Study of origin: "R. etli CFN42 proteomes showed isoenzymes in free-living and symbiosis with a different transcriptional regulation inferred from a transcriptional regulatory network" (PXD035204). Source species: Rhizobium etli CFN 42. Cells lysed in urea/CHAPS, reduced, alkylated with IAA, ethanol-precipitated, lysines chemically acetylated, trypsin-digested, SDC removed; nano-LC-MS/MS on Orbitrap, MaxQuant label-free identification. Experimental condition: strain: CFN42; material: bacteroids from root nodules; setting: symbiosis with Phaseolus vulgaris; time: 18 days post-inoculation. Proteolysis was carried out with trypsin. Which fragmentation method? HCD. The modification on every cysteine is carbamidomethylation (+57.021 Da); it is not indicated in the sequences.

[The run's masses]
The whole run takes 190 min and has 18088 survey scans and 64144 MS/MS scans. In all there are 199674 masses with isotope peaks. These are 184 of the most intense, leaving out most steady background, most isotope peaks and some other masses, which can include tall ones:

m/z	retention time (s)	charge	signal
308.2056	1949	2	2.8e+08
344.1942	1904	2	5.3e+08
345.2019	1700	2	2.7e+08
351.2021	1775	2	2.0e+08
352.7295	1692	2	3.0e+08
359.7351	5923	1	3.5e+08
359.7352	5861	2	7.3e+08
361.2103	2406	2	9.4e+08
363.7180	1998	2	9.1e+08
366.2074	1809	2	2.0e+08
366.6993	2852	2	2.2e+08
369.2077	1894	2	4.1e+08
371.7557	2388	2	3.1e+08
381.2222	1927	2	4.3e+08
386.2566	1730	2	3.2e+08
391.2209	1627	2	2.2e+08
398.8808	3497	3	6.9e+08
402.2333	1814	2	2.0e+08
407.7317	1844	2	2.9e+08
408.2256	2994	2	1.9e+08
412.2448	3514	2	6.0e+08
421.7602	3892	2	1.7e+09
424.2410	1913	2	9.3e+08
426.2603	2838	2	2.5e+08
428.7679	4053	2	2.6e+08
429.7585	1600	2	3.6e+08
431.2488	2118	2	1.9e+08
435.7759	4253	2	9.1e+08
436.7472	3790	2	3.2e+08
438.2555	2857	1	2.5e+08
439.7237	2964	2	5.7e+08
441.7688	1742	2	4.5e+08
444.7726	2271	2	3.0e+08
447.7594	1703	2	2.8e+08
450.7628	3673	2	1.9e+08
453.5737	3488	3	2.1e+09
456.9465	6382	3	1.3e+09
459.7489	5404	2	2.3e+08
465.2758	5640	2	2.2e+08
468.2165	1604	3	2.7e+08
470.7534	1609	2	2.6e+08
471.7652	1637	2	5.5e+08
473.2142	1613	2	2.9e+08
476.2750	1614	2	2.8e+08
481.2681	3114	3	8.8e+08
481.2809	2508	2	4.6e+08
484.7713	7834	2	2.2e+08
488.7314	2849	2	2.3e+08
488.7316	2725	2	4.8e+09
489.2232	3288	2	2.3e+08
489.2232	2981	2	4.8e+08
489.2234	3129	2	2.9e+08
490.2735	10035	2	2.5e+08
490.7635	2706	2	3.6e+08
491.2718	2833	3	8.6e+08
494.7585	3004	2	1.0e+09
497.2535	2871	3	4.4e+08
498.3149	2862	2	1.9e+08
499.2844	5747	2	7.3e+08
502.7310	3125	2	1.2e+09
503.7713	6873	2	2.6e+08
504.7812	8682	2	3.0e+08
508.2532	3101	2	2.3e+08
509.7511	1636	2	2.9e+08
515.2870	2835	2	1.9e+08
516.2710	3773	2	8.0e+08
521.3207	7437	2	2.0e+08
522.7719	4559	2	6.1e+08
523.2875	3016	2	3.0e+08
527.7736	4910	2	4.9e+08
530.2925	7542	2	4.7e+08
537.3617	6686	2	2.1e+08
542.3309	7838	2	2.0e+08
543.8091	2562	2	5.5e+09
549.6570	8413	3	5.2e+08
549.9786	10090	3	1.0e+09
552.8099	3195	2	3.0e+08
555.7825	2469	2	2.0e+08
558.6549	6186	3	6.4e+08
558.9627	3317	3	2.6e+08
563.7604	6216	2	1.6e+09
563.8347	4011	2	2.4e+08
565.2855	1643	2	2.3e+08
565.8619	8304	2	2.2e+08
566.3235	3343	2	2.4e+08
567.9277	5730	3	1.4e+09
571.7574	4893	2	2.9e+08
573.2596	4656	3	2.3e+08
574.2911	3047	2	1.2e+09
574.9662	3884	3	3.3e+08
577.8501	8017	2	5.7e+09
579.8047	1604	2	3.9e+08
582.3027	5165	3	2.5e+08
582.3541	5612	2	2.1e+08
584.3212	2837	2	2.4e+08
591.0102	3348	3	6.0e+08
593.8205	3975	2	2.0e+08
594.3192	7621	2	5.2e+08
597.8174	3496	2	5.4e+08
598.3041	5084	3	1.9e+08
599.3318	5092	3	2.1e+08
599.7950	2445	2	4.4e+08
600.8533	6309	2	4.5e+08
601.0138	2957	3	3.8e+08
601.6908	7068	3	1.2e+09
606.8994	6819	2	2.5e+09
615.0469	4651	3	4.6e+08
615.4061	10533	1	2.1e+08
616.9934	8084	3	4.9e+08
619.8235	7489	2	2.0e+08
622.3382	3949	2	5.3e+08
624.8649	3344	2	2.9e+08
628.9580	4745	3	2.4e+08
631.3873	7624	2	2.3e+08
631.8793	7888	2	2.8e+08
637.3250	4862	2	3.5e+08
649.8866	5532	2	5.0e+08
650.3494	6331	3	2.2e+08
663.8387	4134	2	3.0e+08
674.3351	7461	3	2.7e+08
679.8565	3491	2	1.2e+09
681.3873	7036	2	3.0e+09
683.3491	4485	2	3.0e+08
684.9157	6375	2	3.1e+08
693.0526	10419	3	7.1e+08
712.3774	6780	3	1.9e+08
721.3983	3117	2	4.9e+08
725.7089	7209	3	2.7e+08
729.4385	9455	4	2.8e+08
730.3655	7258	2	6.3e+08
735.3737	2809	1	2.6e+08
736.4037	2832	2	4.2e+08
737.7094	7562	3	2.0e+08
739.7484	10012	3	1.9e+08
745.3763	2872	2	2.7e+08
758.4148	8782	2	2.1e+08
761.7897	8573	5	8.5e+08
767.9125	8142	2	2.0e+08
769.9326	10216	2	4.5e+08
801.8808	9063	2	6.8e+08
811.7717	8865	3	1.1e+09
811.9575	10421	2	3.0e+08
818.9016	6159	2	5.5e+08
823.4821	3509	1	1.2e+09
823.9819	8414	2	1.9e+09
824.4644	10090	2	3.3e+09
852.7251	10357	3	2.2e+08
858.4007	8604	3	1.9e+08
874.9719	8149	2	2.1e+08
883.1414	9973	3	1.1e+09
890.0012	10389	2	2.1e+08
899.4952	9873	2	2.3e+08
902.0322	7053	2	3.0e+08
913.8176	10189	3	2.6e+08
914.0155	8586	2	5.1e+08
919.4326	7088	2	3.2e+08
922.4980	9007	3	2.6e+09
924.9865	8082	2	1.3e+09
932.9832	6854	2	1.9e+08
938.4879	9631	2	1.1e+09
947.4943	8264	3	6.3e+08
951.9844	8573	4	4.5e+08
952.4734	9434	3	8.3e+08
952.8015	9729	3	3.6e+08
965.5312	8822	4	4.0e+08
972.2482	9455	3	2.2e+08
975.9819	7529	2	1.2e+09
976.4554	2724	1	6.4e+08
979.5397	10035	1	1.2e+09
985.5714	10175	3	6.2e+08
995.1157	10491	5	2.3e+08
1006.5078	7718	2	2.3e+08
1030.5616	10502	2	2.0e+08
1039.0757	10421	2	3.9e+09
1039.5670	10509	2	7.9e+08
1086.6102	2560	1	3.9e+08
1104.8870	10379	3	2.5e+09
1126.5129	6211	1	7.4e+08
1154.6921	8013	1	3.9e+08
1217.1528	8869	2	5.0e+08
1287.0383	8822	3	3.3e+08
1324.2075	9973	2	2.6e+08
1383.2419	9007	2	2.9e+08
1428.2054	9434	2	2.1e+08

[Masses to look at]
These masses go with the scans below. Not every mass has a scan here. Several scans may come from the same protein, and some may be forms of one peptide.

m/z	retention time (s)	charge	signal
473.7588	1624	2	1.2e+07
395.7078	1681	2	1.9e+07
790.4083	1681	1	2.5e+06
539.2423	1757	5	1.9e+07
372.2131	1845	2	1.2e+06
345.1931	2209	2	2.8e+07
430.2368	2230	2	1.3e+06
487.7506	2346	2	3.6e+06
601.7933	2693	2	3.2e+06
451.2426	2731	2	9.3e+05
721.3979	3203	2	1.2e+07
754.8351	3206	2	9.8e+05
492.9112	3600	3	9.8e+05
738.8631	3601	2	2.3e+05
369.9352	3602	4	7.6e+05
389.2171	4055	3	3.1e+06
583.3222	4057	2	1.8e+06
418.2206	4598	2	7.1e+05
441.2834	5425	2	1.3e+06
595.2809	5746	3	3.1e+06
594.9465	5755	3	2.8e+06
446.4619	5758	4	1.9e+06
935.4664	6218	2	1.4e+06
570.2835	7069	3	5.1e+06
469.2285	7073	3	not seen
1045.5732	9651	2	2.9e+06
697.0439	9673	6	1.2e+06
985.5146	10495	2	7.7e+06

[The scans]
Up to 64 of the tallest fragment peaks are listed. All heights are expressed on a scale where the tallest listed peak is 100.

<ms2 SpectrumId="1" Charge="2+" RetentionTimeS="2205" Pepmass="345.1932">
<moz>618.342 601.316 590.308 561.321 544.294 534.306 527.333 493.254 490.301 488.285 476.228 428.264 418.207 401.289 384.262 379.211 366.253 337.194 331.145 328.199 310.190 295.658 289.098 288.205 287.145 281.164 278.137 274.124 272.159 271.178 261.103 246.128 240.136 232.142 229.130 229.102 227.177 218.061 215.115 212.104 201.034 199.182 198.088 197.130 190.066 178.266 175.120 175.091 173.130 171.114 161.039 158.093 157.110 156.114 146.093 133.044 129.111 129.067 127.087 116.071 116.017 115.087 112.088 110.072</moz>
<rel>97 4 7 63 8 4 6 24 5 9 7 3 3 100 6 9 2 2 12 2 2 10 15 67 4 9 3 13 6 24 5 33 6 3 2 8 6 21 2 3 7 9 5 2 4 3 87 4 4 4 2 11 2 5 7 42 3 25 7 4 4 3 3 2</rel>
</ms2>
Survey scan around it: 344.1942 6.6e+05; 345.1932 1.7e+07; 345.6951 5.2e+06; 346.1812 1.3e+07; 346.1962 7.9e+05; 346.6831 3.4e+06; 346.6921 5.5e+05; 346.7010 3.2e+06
Candidate: no peptide assigned

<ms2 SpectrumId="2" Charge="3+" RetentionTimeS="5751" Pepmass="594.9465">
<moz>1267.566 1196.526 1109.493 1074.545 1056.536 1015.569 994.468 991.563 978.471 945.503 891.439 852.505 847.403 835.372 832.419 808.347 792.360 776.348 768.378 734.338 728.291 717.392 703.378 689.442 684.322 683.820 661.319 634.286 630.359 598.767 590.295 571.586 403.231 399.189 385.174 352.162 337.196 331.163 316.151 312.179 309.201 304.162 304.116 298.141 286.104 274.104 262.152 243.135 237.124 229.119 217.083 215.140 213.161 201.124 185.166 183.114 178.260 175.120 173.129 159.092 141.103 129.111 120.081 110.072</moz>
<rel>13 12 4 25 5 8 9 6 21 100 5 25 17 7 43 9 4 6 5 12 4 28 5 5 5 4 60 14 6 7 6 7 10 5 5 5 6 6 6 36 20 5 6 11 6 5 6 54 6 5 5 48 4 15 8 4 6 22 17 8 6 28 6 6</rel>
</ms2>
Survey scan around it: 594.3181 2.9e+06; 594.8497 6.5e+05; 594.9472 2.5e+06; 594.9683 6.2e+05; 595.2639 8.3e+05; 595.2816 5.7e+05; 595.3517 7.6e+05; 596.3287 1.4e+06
Candidate: LSDTVASDFWPHDHR
Match confidence: confident
From: Glutathione S-transferase protein (gstch5, Q2KBA4)
Annotated peaks: [(110.072, "imm. H"), (120.081, "imm. F"), (159.092, "imm. W"), (173.129, "a2"), (175.120, "y1"), (183.114, "b2-H2O"), (201.124, "b2"), (274.104, "internal ASD"), (286.104, "internal SDT-H2O"), (298.141, "b3-H2O"), (304.116, "internal SDT"), (312.179, "y2"), (316.151, "b3"), (331.163, "y5++"), (399.189, "b4-H2O"), (598.767, "y9++"), (634.286, "y10++"), (661.319, "y5"), (683.820, "y11++"), (684.322, "y11++ M+1"), (734.338, "y12++"), (835.372, "y14++"), (847.403, "y6"), (994.468, "y7"), (1109.493, "y8"), (1196.526, "y9"), (1267.566, "y10")]
Another precursor seems to contribute: IELDSNIVER, charge 2, m/z 594.32; its peaks: b2 243.135, y2 304.162, y3 403.231, y5 630.359, y6 717.392, y7 832.419, y8 945.503, y9 1074.545

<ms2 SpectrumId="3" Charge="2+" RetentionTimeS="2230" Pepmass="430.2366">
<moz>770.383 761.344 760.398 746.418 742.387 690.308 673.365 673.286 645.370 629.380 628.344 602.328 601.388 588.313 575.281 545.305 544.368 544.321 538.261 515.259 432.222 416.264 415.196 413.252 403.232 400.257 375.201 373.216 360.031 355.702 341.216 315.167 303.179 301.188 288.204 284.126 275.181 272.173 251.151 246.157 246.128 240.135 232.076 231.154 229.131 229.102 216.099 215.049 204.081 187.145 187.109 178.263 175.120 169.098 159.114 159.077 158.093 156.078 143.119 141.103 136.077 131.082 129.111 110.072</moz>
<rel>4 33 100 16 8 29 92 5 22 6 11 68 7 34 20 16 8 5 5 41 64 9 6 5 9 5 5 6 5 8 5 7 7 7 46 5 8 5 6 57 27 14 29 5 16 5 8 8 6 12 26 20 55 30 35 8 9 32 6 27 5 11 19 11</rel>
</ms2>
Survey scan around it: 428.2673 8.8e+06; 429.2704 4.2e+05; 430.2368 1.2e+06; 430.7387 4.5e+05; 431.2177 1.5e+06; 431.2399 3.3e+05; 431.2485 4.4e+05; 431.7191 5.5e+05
Candidate: VSAGIGEAR
Match confidence: confident
From: Probable CDP-alcohol phosphatidyltransferase protein (RHE_CH03135, Q2K5I5)
Annotated peaks: [(131.082, "internal SA-CO"), (158.093, "y1-NH3"), (159.077, "internal SA"), (159.114, "a2"), (169.098, "b2-H2O"), (175.120, "y1"), (187.109, "b2"), (216.099, "internal SAG"), (229.131, "y2-NH3"), (240.135, "b3-H2O"), (246.157, "y2"), (315.167, "b4"), (375.201, "y3"), (415.196, "y4-NH3"), (432.222, "y4"), (545.305, "y5"), (602.328, "y6"), (673.365, "y7"), (742.387, "y8-H2O"), (760.398, "y8")]

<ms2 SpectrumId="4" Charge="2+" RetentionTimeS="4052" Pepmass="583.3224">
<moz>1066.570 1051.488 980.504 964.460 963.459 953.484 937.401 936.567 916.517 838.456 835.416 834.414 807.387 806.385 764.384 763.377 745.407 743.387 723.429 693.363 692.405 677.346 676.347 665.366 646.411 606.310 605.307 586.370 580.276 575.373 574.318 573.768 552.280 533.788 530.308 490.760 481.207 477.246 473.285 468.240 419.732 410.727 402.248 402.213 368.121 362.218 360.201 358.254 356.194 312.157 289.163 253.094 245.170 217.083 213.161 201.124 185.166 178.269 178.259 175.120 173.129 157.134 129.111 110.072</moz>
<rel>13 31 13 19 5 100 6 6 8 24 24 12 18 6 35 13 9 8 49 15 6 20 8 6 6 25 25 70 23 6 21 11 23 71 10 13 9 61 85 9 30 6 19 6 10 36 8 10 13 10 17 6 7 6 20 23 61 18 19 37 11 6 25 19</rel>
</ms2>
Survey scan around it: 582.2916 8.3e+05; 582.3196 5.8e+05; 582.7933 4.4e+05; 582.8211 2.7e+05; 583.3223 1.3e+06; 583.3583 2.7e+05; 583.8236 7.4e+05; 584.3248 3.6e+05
Candidate: VLDDHLAINR
Match confidence: confident
From: Glutathione S-transferase protein (gstch5, Q2KBA4)
Annotated peaks: [(110.072, "imm. H"), (175.120, "y1"), (185.166, "a2"), (213.161, "b2"), (253.094, "internal DH"), (289.163, "y2"), (362.218, "y6++"), (368.121, "internal DDH"), (402.248, "y3"), (410.727, "y7-H2O++"), (419.732, "y7++"), (468.240, "y8-H2O++"), (473.285, "y4"), (477.246, "y8++"), (481.207, "internal LDDH"), (533.788, "y9++"), (552.280, "a5"), (574.318, "precursor-H2O++"), (580.276, "b5"), (586.370, "y5"), (665.366, "a6"), (693.363, "b6"), (723.429, "y6"), (838.456, "y7"), (953.484, "y8"), (1066.570, "y9")]
Another precursor seems to contribute: ISEASAPFGER, charge 2, m/z 582.29; its peaks: b2 201.124, y5 605.307, y6 676.347, y7 763.377, y8 834.414, y9 963.459

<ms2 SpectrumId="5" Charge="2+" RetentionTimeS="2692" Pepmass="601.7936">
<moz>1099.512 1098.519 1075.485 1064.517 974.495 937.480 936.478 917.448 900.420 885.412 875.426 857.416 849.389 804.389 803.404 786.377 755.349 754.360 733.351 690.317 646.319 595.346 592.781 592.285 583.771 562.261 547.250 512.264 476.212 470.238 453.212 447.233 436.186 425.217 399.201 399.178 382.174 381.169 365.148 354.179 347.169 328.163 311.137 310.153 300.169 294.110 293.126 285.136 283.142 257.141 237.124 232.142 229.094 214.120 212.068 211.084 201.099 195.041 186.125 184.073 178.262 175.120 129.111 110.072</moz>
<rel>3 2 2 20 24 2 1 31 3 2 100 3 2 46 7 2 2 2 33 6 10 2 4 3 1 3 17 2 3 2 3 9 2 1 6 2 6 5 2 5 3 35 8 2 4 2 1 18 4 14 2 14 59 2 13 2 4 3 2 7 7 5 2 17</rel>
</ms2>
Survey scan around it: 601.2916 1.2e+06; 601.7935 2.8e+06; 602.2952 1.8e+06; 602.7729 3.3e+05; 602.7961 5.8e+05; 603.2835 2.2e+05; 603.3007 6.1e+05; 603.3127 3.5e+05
Candidate: NNVAASVAEDGR
Match confidence: confident
From: Hypothetical conserved protein (RHE_CH02446, Q2K7G3)
Annotated peaks: [(175.120, "y1"), (186.125, "internal NV-CO"), (201.099, "a2"), (211.084, "b2-H2O"), (212.068, "b2-NH3"), (214.120, "internal NV"), (229.094, "b2"), (232.142, "y2"), (300.169, "a3"), (310.153, "b3-H2O"), (311.137, "b3-NH3"), (328.163, "b3"), (347.169, "y3"), (382.174, "b4-NH3"), (399.201, "b4"), (453.212, "b5-NH3"), (470.238, "b5"), (476.212, "y4"), (547.250, "y5"), (646.319, "y6"), (733.351, "y7"), (786.377, "y8-H2O"), (804.389, "y8"), (857.416, "y9-H2O"), (875.426, "y9"), (974.495, "y10")]
Another precursor seems to contribute: HFNIQDAGGSR, charge 2, m/z 601.29; its peaks: b2 285.136, b3 399.178, y5 447.233, b4 512.264, y6 562.261, y7 690.317, b6 755.349, y8 803.404, y9 917.448, y10 1064.517

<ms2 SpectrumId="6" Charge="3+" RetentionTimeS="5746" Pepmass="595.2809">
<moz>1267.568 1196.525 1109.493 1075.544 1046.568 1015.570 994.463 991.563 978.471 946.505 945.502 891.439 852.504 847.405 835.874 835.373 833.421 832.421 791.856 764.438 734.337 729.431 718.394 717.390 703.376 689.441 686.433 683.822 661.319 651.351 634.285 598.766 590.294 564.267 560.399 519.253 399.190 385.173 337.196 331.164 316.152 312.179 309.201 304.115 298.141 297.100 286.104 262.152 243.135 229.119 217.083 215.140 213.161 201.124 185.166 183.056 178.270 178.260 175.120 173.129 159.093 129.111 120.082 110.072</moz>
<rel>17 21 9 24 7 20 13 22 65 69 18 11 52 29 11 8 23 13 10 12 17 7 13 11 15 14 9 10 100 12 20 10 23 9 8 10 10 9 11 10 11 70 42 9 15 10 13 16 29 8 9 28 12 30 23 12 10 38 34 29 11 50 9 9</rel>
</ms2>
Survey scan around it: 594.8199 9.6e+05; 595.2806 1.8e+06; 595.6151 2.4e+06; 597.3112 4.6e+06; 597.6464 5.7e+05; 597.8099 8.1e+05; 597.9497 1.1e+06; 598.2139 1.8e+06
Candidate: LSDTVASDFWPHDHR picked at isotope +1
Match confidence: confident
From: Glutathione S-transferase protein (gstch5, Q2KBA4)
Annotated peaks: [(110.072, "imm. H"), (120.082, "imm. F"), (159.093, "imm. W"), (173.129, "a2"), (175.120, "y1"), (201.124, "b2"), (286.104, "internal SDT-H2O"), (298.141, "b3-H2O"), (304.115, "internal SDT"), (312.179, "y2"), (316.152, "b3"), (331.164, "y5++"), (399.190, "b4-H2O"), (564.267, "y4"), (598.766, "y9++"), (634.285, "y10++"), (661.319, "y5"), (683.822, "y11++"), (734.337, "y12++"), (791.856, "y13++"), (835.373, "y14++"), (835.874, "y14++ M+1"), (847.405, "y6"), (994.463, "y7"), (1109.493, "y8"), (1196.525, "y9"), (1267.568, "y10")]

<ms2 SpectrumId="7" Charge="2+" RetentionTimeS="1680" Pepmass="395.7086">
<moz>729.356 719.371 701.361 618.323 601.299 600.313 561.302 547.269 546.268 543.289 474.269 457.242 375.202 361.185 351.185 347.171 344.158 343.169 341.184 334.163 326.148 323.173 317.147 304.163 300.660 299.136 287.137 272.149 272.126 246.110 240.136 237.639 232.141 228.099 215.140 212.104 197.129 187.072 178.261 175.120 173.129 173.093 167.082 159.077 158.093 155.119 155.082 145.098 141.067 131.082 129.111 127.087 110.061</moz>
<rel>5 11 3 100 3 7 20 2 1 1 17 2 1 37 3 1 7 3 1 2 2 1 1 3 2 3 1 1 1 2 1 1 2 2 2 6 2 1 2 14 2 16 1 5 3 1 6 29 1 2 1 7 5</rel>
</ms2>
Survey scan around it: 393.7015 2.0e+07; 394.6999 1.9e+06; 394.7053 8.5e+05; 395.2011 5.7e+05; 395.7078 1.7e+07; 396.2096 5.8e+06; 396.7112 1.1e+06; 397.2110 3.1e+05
Candidate: ATGSIGER
Match confidence: confident
From: Uncharacterized protein (RHE_CH00447, Q2KD18)
Annotated peaks: [(131.082, "internal TG-CO"), (141.067, "internal TG-H2O"), (145.098, "a2"), (155.082, "b2-H2O"), (158.093, "y1-NH3"), (159.077, "internal TG"), (173.093, "b2"), (175.120, "y1"), (187.072, "internal GE"), (212.104, "b3-H2O"), (228.099, "internal TGS-H2O"), (237.639, "y4++"), (246.110, "internal TGS"), (272.149, "y5-H2O++"), (287.137, "y2-NH3"), (299.136, "b4-H2O"), (300.660, "y6-H2O++"), (304.163, "y2"), (317.147, "b4"), (344.158, "y3-NH3"), (351.185, "y7-H2O++"), (361.185, "y3"), (457.242, "y4-NH3"), (474.269, "y4"), (543.289, "y5-H2O"), (561.302, "y5"), (600.313, "y6-H2O"), (601.299, "y6-NH3"), (618.323, "y6"), (701.361, "y7-H2O"), (719.371, "y7")]

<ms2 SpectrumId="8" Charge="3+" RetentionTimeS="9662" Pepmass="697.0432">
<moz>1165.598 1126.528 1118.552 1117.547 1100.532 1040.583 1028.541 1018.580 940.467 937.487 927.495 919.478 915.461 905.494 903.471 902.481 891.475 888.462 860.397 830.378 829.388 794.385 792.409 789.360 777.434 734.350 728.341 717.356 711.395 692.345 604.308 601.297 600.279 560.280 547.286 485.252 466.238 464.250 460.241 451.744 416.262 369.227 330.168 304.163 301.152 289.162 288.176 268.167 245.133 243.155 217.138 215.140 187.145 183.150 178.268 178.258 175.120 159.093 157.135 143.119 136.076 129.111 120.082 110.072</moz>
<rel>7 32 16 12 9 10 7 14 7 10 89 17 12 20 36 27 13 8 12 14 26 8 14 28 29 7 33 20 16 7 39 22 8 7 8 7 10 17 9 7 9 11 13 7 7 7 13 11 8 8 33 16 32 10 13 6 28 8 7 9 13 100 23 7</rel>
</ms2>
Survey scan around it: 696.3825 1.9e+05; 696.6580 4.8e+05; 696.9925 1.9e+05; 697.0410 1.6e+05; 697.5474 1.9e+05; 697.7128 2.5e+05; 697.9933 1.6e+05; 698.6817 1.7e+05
Candidate: GLIDAAAALQHLTGEPNLER
Match confidence: leaning
From: Hypothetical conserved protein (RHE_CH02465, Q2K7E4), if the peptide is right
Annotated peaks: [(110.072, "imm. H"), (143.119, "a2"), (175.120, "y1"), (304.163, "y2"), (903.471, "y17++"), (915.461, "y8"), (1028.541, "y9"), (1165.598, "y10")]

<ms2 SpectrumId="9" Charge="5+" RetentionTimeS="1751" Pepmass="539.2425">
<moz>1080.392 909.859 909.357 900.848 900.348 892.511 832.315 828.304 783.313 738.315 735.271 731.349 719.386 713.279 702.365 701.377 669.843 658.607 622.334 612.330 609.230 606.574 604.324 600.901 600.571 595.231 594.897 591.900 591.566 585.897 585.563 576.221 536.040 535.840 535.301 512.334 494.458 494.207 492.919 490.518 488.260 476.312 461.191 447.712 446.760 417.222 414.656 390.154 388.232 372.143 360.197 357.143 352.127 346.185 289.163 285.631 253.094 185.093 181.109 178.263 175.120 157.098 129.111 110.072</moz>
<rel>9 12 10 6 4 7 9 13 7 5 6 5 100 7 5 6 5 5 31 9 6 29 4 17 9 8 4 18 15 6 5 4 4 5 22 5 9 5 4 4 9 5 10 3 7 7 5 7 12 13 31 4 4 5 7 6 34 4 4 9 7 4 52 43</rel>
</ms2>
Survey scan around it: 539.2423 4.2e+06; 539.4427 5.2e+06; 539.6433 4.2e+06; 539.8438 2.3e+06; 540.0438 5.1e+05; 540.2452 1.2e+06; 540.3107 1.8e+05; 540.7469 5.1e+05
Candidate: none found

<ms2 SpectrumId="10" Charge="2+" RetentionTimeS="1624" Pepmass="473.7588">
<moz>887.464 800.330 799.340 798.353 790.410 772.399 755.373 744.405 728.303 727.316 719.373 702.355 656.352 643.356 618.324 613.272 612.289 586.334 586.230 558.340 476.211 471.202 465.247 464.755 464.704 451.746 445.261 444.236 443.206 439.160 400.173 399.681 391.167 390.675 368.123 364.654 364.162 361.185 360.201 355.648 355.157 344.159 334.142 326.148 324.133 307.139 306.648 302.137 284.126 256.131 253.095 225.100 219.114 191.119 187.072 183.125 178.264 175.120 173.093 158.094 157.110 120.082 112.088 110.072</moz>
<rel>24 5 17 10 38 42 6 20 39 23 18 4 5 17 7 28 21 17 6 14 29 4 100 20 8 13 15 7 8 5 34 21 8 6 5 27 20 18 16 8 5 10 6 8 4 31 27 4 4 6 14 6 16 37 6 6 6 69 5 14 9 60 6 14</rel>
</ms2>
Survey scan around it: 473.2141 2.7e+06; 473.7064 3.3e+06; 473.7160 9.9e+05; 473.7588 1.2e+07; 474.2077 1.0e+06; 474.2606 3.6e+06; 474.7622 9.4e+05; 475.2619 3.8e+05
Relative to scan 7, this peptide measures about 156.10 Da heavier. Recurring here: scan 7's y1, y3, y6 and y7.
Candidate: RATGSIGER
Match confidence: confident
From: Uncharacterized protein (RHE_CH00447, Q2KD18)
Annotated peaks: [(112.088, "imm. R-NH3"), (157.110, "y1-H2O"), (158.094, "y1-NH3"), (175.120, "y1"), (344.159, "y3-NH3"), (361.185, "y3"), (464.755, "precursor-H2O++"), (465.247, "precursor-NH3++"), (558.340, "a6"), (586.334, "b6"), (618.324, "y6"), (643.356, "b7"), (719.373, "y7"), (744.405, "a8"), (755.373, "b8-NH3"), (772.399, "b8"), (790.410, "y8")]
Another precursor seems to contribute: FADHDANR, charge 2, m/z 473.21; its peaks: b2 219.114, b3 334.142, y3 360.201, b4 471.202, b5 586.230, y5 612.289, y6 727.316, y7 798.353

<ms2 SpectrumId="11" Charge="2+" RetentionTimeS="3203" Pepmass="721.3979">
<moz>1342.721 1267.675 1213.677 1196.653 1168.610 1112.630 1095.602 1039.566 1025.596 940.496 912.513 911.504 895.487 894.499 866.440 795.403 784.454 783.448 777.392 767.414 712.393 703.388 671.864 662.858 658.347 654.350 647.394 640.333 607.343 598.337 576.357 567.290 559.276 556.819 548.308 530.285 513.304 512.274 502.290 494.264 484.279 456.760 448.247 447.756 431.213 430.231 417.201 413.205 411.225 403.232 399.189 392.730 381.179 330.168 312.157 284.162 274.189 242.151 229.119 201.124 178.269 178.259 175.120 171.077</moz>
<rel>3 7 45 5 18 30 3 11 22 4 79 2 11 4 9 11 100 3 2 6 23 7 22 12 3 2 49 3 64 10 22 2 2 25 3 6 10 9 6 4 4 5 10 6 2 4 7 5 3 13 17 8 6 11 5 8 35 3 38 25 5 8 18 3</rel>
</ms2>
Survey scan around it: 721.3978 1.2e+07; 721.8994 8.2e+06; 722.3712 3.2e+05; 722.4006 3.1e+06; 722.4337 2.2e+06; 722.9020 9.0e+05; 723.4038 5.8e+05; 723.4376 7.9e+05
Candidate: unknown

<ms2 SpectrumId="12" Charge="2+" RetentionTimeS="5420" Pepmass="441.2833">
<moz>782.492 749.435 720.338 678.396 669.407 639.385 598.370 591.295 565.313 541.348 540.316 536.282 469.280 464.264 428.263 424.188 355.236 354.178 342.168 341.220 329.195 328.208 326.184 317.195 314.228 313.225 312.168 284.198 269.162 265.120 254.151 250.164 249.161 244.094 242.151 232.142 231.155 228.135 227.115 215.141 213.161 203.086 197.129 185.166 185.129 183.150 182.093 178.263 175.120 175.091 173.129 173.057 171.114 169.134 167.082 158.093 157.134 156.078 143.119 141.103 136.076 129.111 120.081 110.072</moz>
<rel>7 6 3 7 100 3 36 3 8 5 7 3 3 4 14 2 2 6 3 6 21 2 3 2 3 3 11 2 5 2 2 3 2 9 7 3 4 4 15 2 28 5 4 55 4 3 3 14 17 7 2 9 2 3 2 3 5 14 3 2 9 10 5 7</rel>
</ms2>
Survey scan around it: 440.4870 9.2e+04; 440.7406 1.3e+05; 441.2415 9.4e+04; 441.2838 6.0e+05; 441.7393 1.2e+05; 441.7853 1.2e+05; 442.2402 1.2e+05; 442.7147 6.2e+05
Candidate: VLAGLVPGR
Match confidence: confident
From: Hypothetical conserved protein (RHE_CH02446, Q2K7G3)
Annotated peaks: [(143.119, "internal GL-CO"), (157.134, "internal LA-CO"), (158.093, "y1-NH3"), (169.134, "internal VP-CO"), (171.114, "internal GL"), (175.120, "y1"), (185.129, "internal LA"), (185.166, "a2"), (197.129, "internal VP"), (213.161, "b2"), (232.142, "y2"), (242.151, "internal LAG"), (254.151, "internal VPG"), (284.198, "b3"), (312.168, "y3-NH3"), (313.225, "a4"), (329.195, "y3"), (341.220, "b4"), (355.236, "internal LAGL"), (428.263, "y4"), (541.348, "y5"), (598.370, "y6"), (669.407, "y7"), (782.492, "y8")]
Another precursor seems to contribute: MALTFAAR, charge 2, m/z 440.74; its peaks: b2 203.086, y3 317.195, y4 464.264, y5 565.313, y6 678.396, y7 749.435

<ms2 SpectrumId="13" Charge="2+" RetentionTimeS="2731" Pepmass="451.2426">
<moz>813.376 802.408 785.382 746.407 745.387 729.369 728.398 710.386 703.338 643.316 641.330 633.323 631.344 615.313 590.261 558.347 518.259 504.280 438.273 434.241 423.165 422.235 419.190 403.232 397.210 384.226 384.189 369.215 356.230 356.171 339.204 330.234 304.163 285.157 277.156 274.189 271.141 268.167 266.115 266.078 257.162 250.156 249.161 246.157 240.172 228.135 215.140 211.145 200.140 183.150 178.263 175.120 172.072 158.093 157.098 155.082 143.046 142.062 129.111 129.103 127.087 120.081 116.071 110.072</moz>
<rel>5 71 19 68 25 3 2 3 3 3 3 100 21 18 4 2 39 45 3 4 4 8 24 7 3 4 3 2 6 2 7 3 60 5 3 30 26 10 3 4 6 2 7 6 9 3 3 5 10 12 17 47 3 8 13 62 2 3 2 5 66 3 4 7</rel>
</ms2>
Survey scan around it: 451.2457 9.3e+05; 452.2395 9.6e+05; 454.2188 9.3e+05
Candidate: VGNLVDER
Match confidence: confident
From: Hypothetical conserved protein (RHE_CH01071, Q2KBA7)
Annotated peaks: [(129.103, "a2"), (157.098, "b2"), (158.093, "y1-NH3"), (175.120, "y1"), (271.141, "b3"), (285.157, "internal GNL"), (304.163, "y2"), (356.230, "a4"), (384.226, "b4"), (419.190, "y3"), (518.259, "y4"), (631.344, "y5"), (745.387, "y6"), (785.382, "y7-NH3"), (802.408, "y7")]

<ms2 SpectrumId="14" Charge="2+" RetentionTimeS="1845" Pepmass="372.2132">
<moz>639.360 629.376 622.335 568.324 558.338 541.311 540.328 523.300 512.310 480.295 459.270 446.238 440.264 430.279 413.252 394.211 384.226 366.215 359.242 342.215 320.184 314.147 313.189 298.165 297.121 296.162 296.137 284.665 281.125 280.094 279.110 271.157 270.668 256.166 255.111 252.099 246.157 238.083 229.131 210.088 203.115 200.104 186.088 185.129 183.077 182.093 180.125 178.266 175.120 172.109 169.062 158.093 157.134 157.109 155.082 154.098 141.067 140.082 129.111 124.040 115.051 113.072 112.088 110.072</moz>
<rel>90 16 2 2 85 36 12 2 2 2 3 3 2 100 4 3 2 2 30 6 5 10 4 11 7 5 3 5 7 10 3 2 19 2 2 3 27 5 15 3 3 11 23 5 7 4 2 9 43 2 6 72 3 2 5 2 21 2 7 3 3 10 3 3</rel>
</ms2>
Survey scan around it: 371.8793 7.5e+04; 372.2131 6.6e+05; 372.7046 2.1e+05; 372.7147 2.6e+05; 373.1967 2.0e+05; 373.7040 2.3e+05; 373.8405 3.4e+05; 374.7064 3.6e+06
Candidate: AQNALAR
Match confidence: leaning
From: Hypothetical conserved protein (RHE_CH04085, Q2K2V8), if the peptide is right
Annotated peaks: [(112.088, "imm. R-NH3"), (157.109, "y1-H2O"), (157.134, "internal AL-CO"), (158.093, "y1-NH3"), (172.109, "a2"), (175.120, "y1"), (182.093, "b2-H2O"), (183.077, "b2-NH3"), (185.129, "internal AL"), (186.088, "internal NA"), (200.104, "b2"), (229.131, "y2-NH3"), (246.157, "y2"), (256.166, "internal ALA"), (296.137, "b3-H2O"), (297.121, "b3-NH3"), (314.147, "b3"), (342.215, "y3-NH3"), (359.242, "y3"), (413.252, "y4-NH3"), (430.279, "y4")]

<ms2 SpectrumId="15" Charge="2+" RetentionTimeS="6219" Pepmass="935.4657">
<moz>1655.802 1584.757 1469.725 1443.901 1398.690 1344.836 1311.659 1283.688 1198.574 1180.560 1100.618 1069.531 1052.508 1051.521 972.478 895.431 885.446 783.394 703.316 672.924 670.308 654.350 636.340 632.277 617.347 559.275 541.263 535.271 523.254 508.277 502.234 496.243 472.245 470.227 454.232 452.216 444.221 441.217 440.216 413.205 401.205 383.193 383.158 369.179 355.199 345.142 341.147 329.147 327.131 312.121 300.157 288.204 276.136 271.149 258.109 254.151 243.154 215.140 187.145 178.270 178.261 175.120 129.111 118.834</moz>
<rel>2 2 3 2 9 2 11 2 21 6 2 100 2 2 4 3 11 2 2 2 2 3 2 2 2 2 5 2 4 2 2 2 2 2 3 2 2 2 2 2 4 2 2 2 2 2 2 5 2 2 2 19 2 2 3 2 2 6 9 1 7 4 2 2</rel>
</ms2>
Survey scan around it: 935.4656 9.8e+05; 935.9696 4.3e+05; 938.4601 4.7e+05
Candidate: TIADASLEPSPGQEADIR
Match confidence: confident
From: Hypothetical conserved protein (RHE_CH01071, Q2KBA7)
Annotated peaks: [(175.120, "y1"), (187.145, "a2"), (215.140, "b2"), (258.109, "internal QE"), (288.204, "y2"), (300.157, "internal IAD"), (329.147, "internal QEA"), (345.142, "internal ADAS"), (383.193, "b4-H2O"), (401.205, "b4"), (454.232, "b5-H2O"), (472.245, "b5"), (535.271, "y10++"), (541.263, "b6-H2O"), (559.275, "b6"), (654.350, "b7-H2O"), (783.394, "b8-H2O"), (885.446, "y8"), (972.478, "y9"), (1051.521, "y10-H2O"), (1052.508, "y10-NH3"), (1069.531, "y10"), (1180.560, "y11-H2O"), (1198.574, "y11"), (1311.659, "y12"), (1398.690, "y13"), (1469.725, "y14"), (1584.757, "y15"), (1655.802, "y16")]

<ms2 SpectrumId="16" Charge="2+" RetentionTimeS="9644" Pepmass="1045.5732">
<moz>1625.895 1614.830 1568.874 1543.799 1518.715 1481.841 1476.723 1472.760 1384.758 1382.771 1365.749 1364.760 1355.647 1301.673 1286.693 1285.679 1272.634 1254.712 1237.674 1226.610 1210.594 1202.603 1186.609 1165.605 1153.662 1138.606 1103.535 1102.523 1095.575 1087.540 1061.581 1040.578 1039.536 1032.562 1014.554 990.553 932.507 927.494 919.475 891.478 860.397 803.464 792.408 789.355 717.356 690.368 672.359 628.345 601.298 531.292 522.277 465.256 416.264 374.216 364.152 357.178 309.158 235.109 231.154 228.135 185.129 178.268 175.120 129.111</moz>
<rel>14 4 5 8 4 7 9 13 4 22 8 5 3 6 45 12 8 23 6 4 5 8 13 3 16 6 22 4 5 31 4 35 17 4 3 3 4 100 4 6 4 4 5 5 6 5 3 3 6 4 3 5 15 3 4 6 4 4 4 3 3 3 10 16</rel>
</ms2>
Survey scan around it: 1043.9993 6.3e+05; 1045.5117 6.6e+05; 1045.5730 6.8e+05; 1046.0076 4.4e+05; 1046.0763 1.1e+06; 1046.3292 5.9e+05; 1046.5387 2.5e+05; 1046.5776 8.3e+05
Candidate: GLIDAAAALQHLTGEPNLER picked at isotope +1
Match confidence: doubtful
From: Hypothetical conserved protein (RHE_CH02465, Q2K7E4), if the peptide is right
Annotated peaks: [(175.120, "y1"), (531.292, "y4"), (628.345, "y5"), (1061.581, "b11"), (1165.605, "y10")]

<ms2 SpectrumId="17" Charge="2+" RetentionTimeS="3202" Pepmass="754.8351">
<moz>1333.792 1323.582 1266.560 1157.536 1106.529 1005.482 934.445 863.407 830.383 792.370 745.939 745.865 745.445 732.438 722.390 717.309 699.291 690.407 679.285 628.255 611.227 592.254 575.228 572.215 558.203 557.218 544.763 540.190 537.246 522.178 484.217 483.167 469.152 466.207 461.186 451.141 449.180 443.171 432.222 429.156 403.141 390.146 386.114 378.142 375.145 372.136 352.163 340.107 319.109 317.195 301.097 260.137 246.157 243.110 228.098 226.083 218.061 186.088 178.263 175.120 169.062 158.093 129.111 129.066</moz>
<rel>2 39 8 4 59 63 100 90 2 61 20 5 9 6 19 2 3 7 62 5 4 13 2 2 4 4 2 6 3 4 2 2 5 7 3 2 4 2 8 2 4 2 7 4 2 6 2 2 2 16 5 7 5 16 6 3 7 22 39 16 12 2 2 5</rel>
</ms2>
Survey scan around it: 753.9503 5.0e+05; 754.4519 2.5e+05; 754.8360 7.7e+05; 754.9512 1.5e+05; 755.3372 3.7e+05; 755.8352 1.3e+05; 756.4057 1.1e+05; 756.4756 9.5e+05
Candidate: GQGCTAAALSCDAAR
Match confidence: confident
From: Transcriptional regulator protein, TetR family (RHE_CH00461, Q2KD04)
Annotated peaks: [(158.093, "a2"), (169.062, "b2-NH3"), (175.120, "y1"), (186.088, "b2"), (218.061, "internal GC"), (226.083, "b3-NH3"), (243.110, "b3"), (246.157, "y2"), (301.097, "internal GCT-H2O"), (317.195, "y3"), (319.109, "internal GCT"), (375.145, "a4"), (386.114, "b4-NH3"), (390.146, "internal GCTA"), (403.141, "b4"), (432.222, "y4"), (544.763, "y11-H2O++"), (557.218, "b6-H2O"), (558.203, "b6-NH3"), (575.228, "b6"), (592.254, "y5"), (628.255, "b7-H2O"), (679.285, "y6"), (699.291, "b8-H2O"), (717.309, "b8"), (792.370, "y7"), (830.383, "b9"), (863.407, "y8"), (934.445, "y9"), (1005.482, "y10"), (1106.529, "y11"), (1266.560, "y12"), (1323.582, "y13")]

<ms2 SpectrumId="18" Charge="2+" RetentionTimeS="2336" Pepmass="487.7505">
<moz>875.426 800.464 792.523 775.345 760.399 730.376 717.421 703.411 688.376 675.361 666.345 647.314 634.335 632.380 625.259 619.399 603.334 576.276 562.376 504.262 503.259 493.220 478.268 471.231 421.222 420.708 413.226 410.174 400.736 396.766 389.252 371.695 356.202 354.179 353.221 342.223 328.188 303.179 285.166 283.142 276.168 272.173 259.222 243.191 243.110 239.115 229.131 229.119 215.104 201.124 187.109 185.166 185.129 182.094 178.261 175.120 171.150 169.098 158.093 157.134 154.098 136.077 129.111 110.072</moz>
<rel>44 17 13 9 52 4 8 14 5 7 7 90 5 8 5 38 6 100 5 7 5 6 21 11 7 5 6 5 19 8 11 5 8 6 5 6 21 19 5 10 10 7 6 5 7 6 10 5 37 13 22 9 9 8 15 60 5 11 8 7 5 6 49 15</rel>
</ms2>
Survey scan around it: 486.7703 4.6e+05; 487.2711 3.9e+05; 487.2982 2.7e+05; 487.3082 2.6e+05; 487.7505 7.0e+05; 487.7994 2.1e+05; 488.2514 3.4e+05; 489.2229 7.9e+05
Candidate: VDLASGEQR
Match confidence: confident
From: Glutathione S-transferase protein (gstch5, Q2KBA4)
Annotated peaks: [(157.134, "internal LA-CO"), (158.093, "y1-NH3"), (175.120, "y1"), (185.129, "internal LA"), (187.109, "a2"), (201.124, "internal DL-CO"), (215.104, "b2"), (229.119, "internal DL"), (285.166, "y2-H2O"), (303.179, "y2"), (328.188, "b3"), (371.695, "y7-H2O++"), (471.231, "y4-H2O"), (576.276, "y5"), (647.314, "y6"), (760.399, "y7"), (875.426, "y8")]

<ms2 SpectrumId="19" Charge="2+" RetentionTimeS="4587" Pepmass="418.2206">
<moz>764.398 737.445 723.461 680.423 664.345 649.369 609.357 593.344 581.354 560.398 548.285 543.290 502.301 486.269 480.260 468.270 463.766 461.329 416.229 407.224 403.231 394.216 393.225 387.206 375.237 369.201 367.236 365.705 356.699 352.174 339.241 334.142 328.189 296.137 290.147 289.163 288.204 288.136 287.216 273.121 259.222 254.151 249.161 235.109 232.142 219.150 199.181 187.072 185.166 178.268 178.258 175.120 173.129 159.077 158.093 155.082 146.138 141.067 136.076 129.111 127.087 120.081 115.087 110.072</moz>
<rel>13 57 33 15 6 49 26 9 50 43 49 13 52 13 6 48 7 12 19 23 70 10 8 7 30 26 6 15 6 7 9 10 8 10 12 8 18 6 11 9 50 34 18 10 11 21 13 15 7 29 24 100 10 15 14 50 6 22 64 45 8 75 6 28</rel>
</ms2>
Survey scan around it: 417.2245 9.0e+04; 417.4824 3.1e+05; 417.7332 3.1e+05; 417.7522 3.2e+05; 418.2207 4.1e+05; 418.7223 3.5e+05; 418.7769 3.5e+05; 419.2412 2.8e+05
Candidate: ADFVLDR
Match confidence: confident
From: Hypothetical conserved protein (RHE_CH02465, Q2K7E4)
Annotated peaks: [(120.081, "imm. F"), (158.093, "y1-NH3"), (159.077, "a2"), (175.120, "y1"), (187.072, "b2"), (273.121, "y2-NH3"), (290.147, "y2"), (328.189, "internal VLD"), (334.142, "b3"), (403.231, "y3"), (502.301, "y4"), (649.369, "y5"), (764.398, "y6")]

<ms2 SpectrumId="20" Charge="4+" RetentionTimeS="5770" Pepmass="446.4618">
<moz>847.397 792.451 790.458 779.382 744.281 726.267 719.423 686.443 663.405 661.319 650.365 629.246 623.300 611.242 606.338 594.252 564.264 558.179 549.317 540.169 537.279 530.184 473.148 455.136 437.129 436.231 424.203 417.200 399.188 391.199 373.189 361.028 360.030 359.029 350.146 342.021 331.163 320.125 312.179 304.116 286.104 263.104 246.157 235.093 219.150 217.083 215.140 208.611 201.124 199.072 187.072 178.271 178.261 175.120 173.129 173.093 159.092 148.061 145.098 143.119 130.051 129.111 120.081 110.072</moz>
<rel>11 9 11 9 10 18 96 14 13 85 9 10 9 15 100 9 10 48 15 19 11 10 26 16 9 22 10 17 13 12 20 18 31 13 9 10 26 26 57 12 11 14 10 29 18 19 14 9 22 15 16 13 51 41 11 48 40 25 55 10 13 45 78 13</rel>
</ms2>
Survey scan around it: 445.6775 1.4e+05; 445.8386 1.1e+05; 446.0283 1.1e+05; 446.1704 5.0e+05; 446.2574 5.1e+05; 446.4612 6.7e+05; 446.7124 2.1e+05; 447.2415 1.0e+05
The same neutral mass as scan 2, in a different charge state and at about the same time. Shared peaks include that scan's b2, y1, y2, y5, y5++ and y6.
Candidate: LSDTVASDFWPHDHR
Match confidence: confident
From: Glutathione S-transferase protein (gstch5, Q2KBA4)
Annotated peaks: [(110.072, "imm. H"), (120.081, "imm. F"), (159.092, "imm. W"), (173.129, "a2"), (175.120, "y1"), (201.124, "b2"), (286.104, "internal SDT-H2O"), (304.116, "internal SDT"), (312.179, "y2"), (331.163, "y5++"), (350.146, "internal PHD"), (399.188, "b4-H2O"), (417.200, "b4"), (424.203, "y6++"), (564.264, "y4"), (661.319, "y5"), (847.397, "y6")]

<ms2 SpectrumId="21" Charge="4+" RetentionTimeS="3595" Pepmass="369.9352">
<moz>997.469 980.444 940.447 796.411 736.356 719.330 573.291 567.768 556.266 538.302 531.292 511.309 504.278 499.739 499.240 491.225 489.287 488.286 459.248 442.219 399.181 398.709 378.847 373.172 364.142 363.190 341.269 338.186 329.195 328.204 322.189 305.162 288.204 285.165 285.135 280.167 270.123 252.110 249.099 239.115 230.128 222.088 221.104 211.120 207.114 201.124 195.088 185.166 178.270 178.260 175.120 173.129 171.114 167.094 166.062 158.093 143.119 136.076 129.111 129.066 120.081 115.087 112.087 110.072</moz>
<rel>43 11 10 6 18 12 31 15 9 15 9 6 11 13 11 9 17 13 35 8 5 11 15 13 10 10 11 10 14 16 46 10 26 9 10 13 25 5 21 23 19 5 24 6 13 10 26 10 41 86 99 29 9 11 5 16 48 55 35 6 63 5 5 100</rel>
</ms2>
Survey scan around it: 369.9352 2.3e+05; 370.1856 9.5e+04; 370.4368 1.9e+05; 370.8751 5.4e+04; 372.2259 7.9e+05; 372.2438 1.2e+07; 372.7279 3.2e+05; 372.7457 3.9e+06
Candidate: AGLTHGGFYNHFR
Match confidence: confident
From: Transcriptional regulator protein, TetR family (RHE_CH00461, Q2KD04)
Annotated peaks: [(110.072, "imm. H"), (112.087, "imm. R-NH3"), (120.081, "imm. F"), (129.066, "b2"), (136.076, "imm. Y"), (143.119, "internal GL-CO"), (158.093, "y1-NH3"), (167.094, "internal HG-CO"), (171.114, "internal GL"), (175.120, "y1"), (195.088, "internal HG"), (211.120, "internal TH-CO"), (221.104, "internal TH-H2O"), (230.128, "y3++"), (239.115, "internal TH"), (252.110, "internal NH"), (285.135, "internal HF"), (305.162, "y2-NH3"), (322.189, "y2"), (378.847, "y9+++"), (399.181, "internal NHF"), (442.219, "y6++"), (459.248, "y3"), (499.240, "y8++"), (499.739, "y8++ M+1"), (556.266, "y4-NH3"), (567.768, "y9++"), (573.291, "y4"), (719.330, "y5-NH3"), (736.356, "y5"), (940.447, "y7"), (980.444, "y8-NH3"), (997.469, "y8")]

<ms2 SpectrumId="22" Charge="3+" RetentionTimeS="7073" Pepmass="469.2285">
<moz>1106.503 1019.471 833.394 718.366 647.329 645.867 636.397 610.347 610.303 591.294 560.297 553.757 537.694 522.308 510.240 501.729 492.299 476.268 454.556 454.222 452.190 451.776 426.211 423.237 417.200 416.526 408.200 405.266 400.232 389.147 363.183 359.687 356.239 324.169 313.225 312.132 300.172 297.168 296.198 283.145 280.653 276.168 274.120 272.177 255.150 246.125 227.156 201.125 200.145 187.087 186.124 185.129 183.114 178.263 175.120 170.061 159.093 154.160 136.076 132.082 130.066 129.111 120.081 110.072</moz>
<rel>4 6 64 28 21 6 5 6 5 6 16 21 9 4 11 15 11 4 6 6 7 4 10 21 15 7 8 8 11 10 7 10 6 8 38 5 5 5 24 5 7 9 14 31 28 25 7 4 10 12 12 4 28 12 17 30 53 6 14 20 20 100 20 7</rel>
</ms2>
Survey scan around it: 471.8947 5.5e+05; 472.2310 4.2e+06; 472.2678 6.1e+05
Candidate: WLSWDASHFTR
Match confidence: confident
From: Glutathione S-transferase protein (gstch5, Q2KBA4)
Annotated peaks: [(110.072, "imm. H"), (120.081, "imm. F"), (159.093, "imm. W"), (175.120, "y1"), (183.114, "internal LS-H2O"), (201.125, "internal LS"), (246.125, "internal SW-CO"), (272.177, "a2"), (274.120, "internal SW"), (276.168, "y2"), (280.653, "y4++"), (300.172, "b2"), (324.169, "y5++"), (359.687, "y6++"), (389.147, "internal SWD"), (417.200, "y7++"), (423.237, "y3"), (501.729, "y8-NH3++"), (510.240, "y8++"), (553.757, "y9++"), (560.297, "y4"), (610.303, "y10++"), (647.329, "y5"), (718.366, "y6"), (833.394, "y7"), (1019.471, "y8"), (1106.503, "y9")]

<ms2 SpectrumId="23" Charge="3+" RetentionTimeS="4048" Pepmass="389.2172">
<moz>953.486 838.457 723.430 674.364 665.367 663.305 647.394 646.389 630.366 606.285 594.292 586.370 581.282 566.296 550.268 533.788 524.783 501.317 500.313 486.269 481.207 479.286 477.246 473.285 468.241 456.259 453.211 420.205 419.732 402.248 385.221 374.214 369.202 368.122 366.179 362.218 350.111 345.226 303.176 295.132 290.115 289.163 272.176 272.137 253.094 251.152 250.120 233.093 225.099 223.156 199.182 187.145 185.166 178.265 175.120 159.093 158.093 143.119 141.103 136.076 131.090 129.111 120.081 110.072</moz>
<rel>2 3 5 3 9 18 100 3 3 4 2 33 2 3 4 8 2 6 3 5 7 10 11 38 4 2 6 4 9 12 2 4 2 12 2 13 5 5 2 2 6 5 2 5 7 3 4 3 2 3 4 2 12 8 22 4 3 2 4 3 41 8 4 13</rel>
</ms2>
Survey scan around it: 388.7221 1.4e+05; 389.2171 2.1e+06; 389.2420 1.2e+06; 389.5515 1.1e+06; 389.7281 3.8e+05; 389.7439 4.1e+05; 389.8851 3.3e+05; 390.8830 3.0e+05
The same neutral mass as scan 4, in a different charge state and at about the same time. Recurring here: scan 4's y5, y6, y6++, y7, y7++, y8, y8++ and y9++.
Candidate: VLDDHLAINR
Match confidence: confident
From: Glutathione S-transferase protein (gstch5, Q2KBA4)
Annotated peaks: [(110.072, "imm. H"), (158.093, "y1-NH3"), (175.120, "y1"), (185.166, "a2"), (272.137, "y2-NH3"), (289.163, "y2"), (362.218, "y6++"), (366.179, "internal DHL"), (368.122, "internal DDH"), (385.221, "y3-NH3"), (402.248, "y3"), (419.732, "y7++"), (456.259, "y4-NH3"), (468.241, "y8-H2O++"), (473.285, "y4"), (477.246, "y8++"), (481.207, "internal LDDH"), (524.783, "y9-H2O++"), (533.788, "y9++"), (586.370, "y5"), (723.430, "y6"), (838.457, "y7"), (953.486, "y8")]

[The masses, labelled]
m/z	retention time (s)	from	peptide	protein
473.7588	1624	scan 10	RATGSIGER	Uncharacterized protein (Q2KD18)
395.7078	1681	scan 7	ATGSIGER	Uncharacterized protein (Q2KD18)
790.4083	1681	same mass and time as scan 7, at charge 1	ATGSIGER	Uncharacterized protein (Q2KD18)
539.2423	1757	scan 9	no label	-
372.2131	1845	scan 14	AQNALAR (uncertain)	Hypothetical conserved protein (Q2K2V8), if the peptide is right
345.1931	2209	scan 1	no label	-
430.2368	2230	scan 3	VSAGIGEAR	Probable CDP-alcohol phosphatidyltransferase protein (Q2K5I5)
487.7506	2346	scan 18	VDLASGEQR	gstch5
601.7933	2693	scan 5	NNVAASVAEDGR	Hypothetical conserved protein (Q2K7G3)
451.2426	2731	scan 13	VGNLVDER	Hypothetical conserved protein (Q2KBA7)
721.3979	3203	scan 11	no label	-
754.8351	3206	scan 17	GQGCTAAALSCDAAR	Transcriptional regulator protein, TetR family (Q2KD04)
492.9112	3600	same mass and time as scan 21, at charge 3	AGLTHGGFYNHFR	Transcriptional regulator protein, TetR family (Q2KD04)
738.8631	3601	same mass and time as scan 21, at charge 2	AGLTHGGFYNHFR	Transcriptional regulator protein, TetR family (Q2KD04)
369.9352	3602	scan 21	AGLTHGGFYNHFR	Transcriptional regulator protein, TetR family (Q2KD04)
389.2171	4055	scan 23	VLDDHLAINR	gstch5
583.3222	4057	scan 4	VLDDHLAINR	gstch5
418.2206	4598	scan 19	ADFVLDR	Hypothetical conserved protein (Q2K7E4)
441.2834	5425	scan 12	VLAGLVPGR	Hypothetical conserved protein (Q2K7G3)
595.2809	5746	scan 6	LSDTVASDFWPHDHR picked at isotope +1	gstch5
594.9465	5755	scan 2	LSDTVASDFWPHDHR	gstch5
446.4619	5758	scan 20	LSDTVASDFWPHDHR	gstch5
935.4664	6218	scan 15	TIADASLEPSPGQEADIR	Hypothetical conserved protein (Q2KBA7)
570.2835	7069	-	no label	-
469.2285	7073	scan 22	WLSWDASHFTR	gstch5
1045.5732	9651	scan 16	GLIDAAAALQHLTGEPNLER picked at isotope +1 (only a guess)	Hypothetical conserved protein (Q2K7E4), if the peptide is right
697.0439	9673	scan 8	GLIDAAAALQHLTGEPNLER (uncertain)	Hypothetical conserved protein (Q2K7E4), if the peptide is right
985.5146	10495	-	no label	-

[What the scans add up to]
- Scans 2, 4, 6, 18, 20, 22 and 23: 4 peptides of Glutathione S-transferase protein (gstch5, Q2KBA4). These scans cover residues 30-38, 71-85, 92-102 and 139-148 of its 201 residues.
- Scans 5 and 12: 2 peptides of Hypothetical conserved protein (RHE_CH02446, Q2K7G3). These scans cover residues 93-101 and 194-205 of its 233 residues.
- Scans 7 and 10: 2 peptides of Uncharacterized protein (RHE_CH00447, Q2KD18). These scans cover residues 54-62 of its 97 residues.
- Scans 13 and 15: 2 peptides of Hypothetical conserved protein (RHE_CH01071, Q2KBA7). These scans cover residues 5-30 of its 114 residues.
- Scans 17 and 21: 2 peptides of Transcriptional regulator protein, TetR family (RHE_CH00461, Q2KD04). These scans cover residues 40-52 and 95-109 of its 193 residues.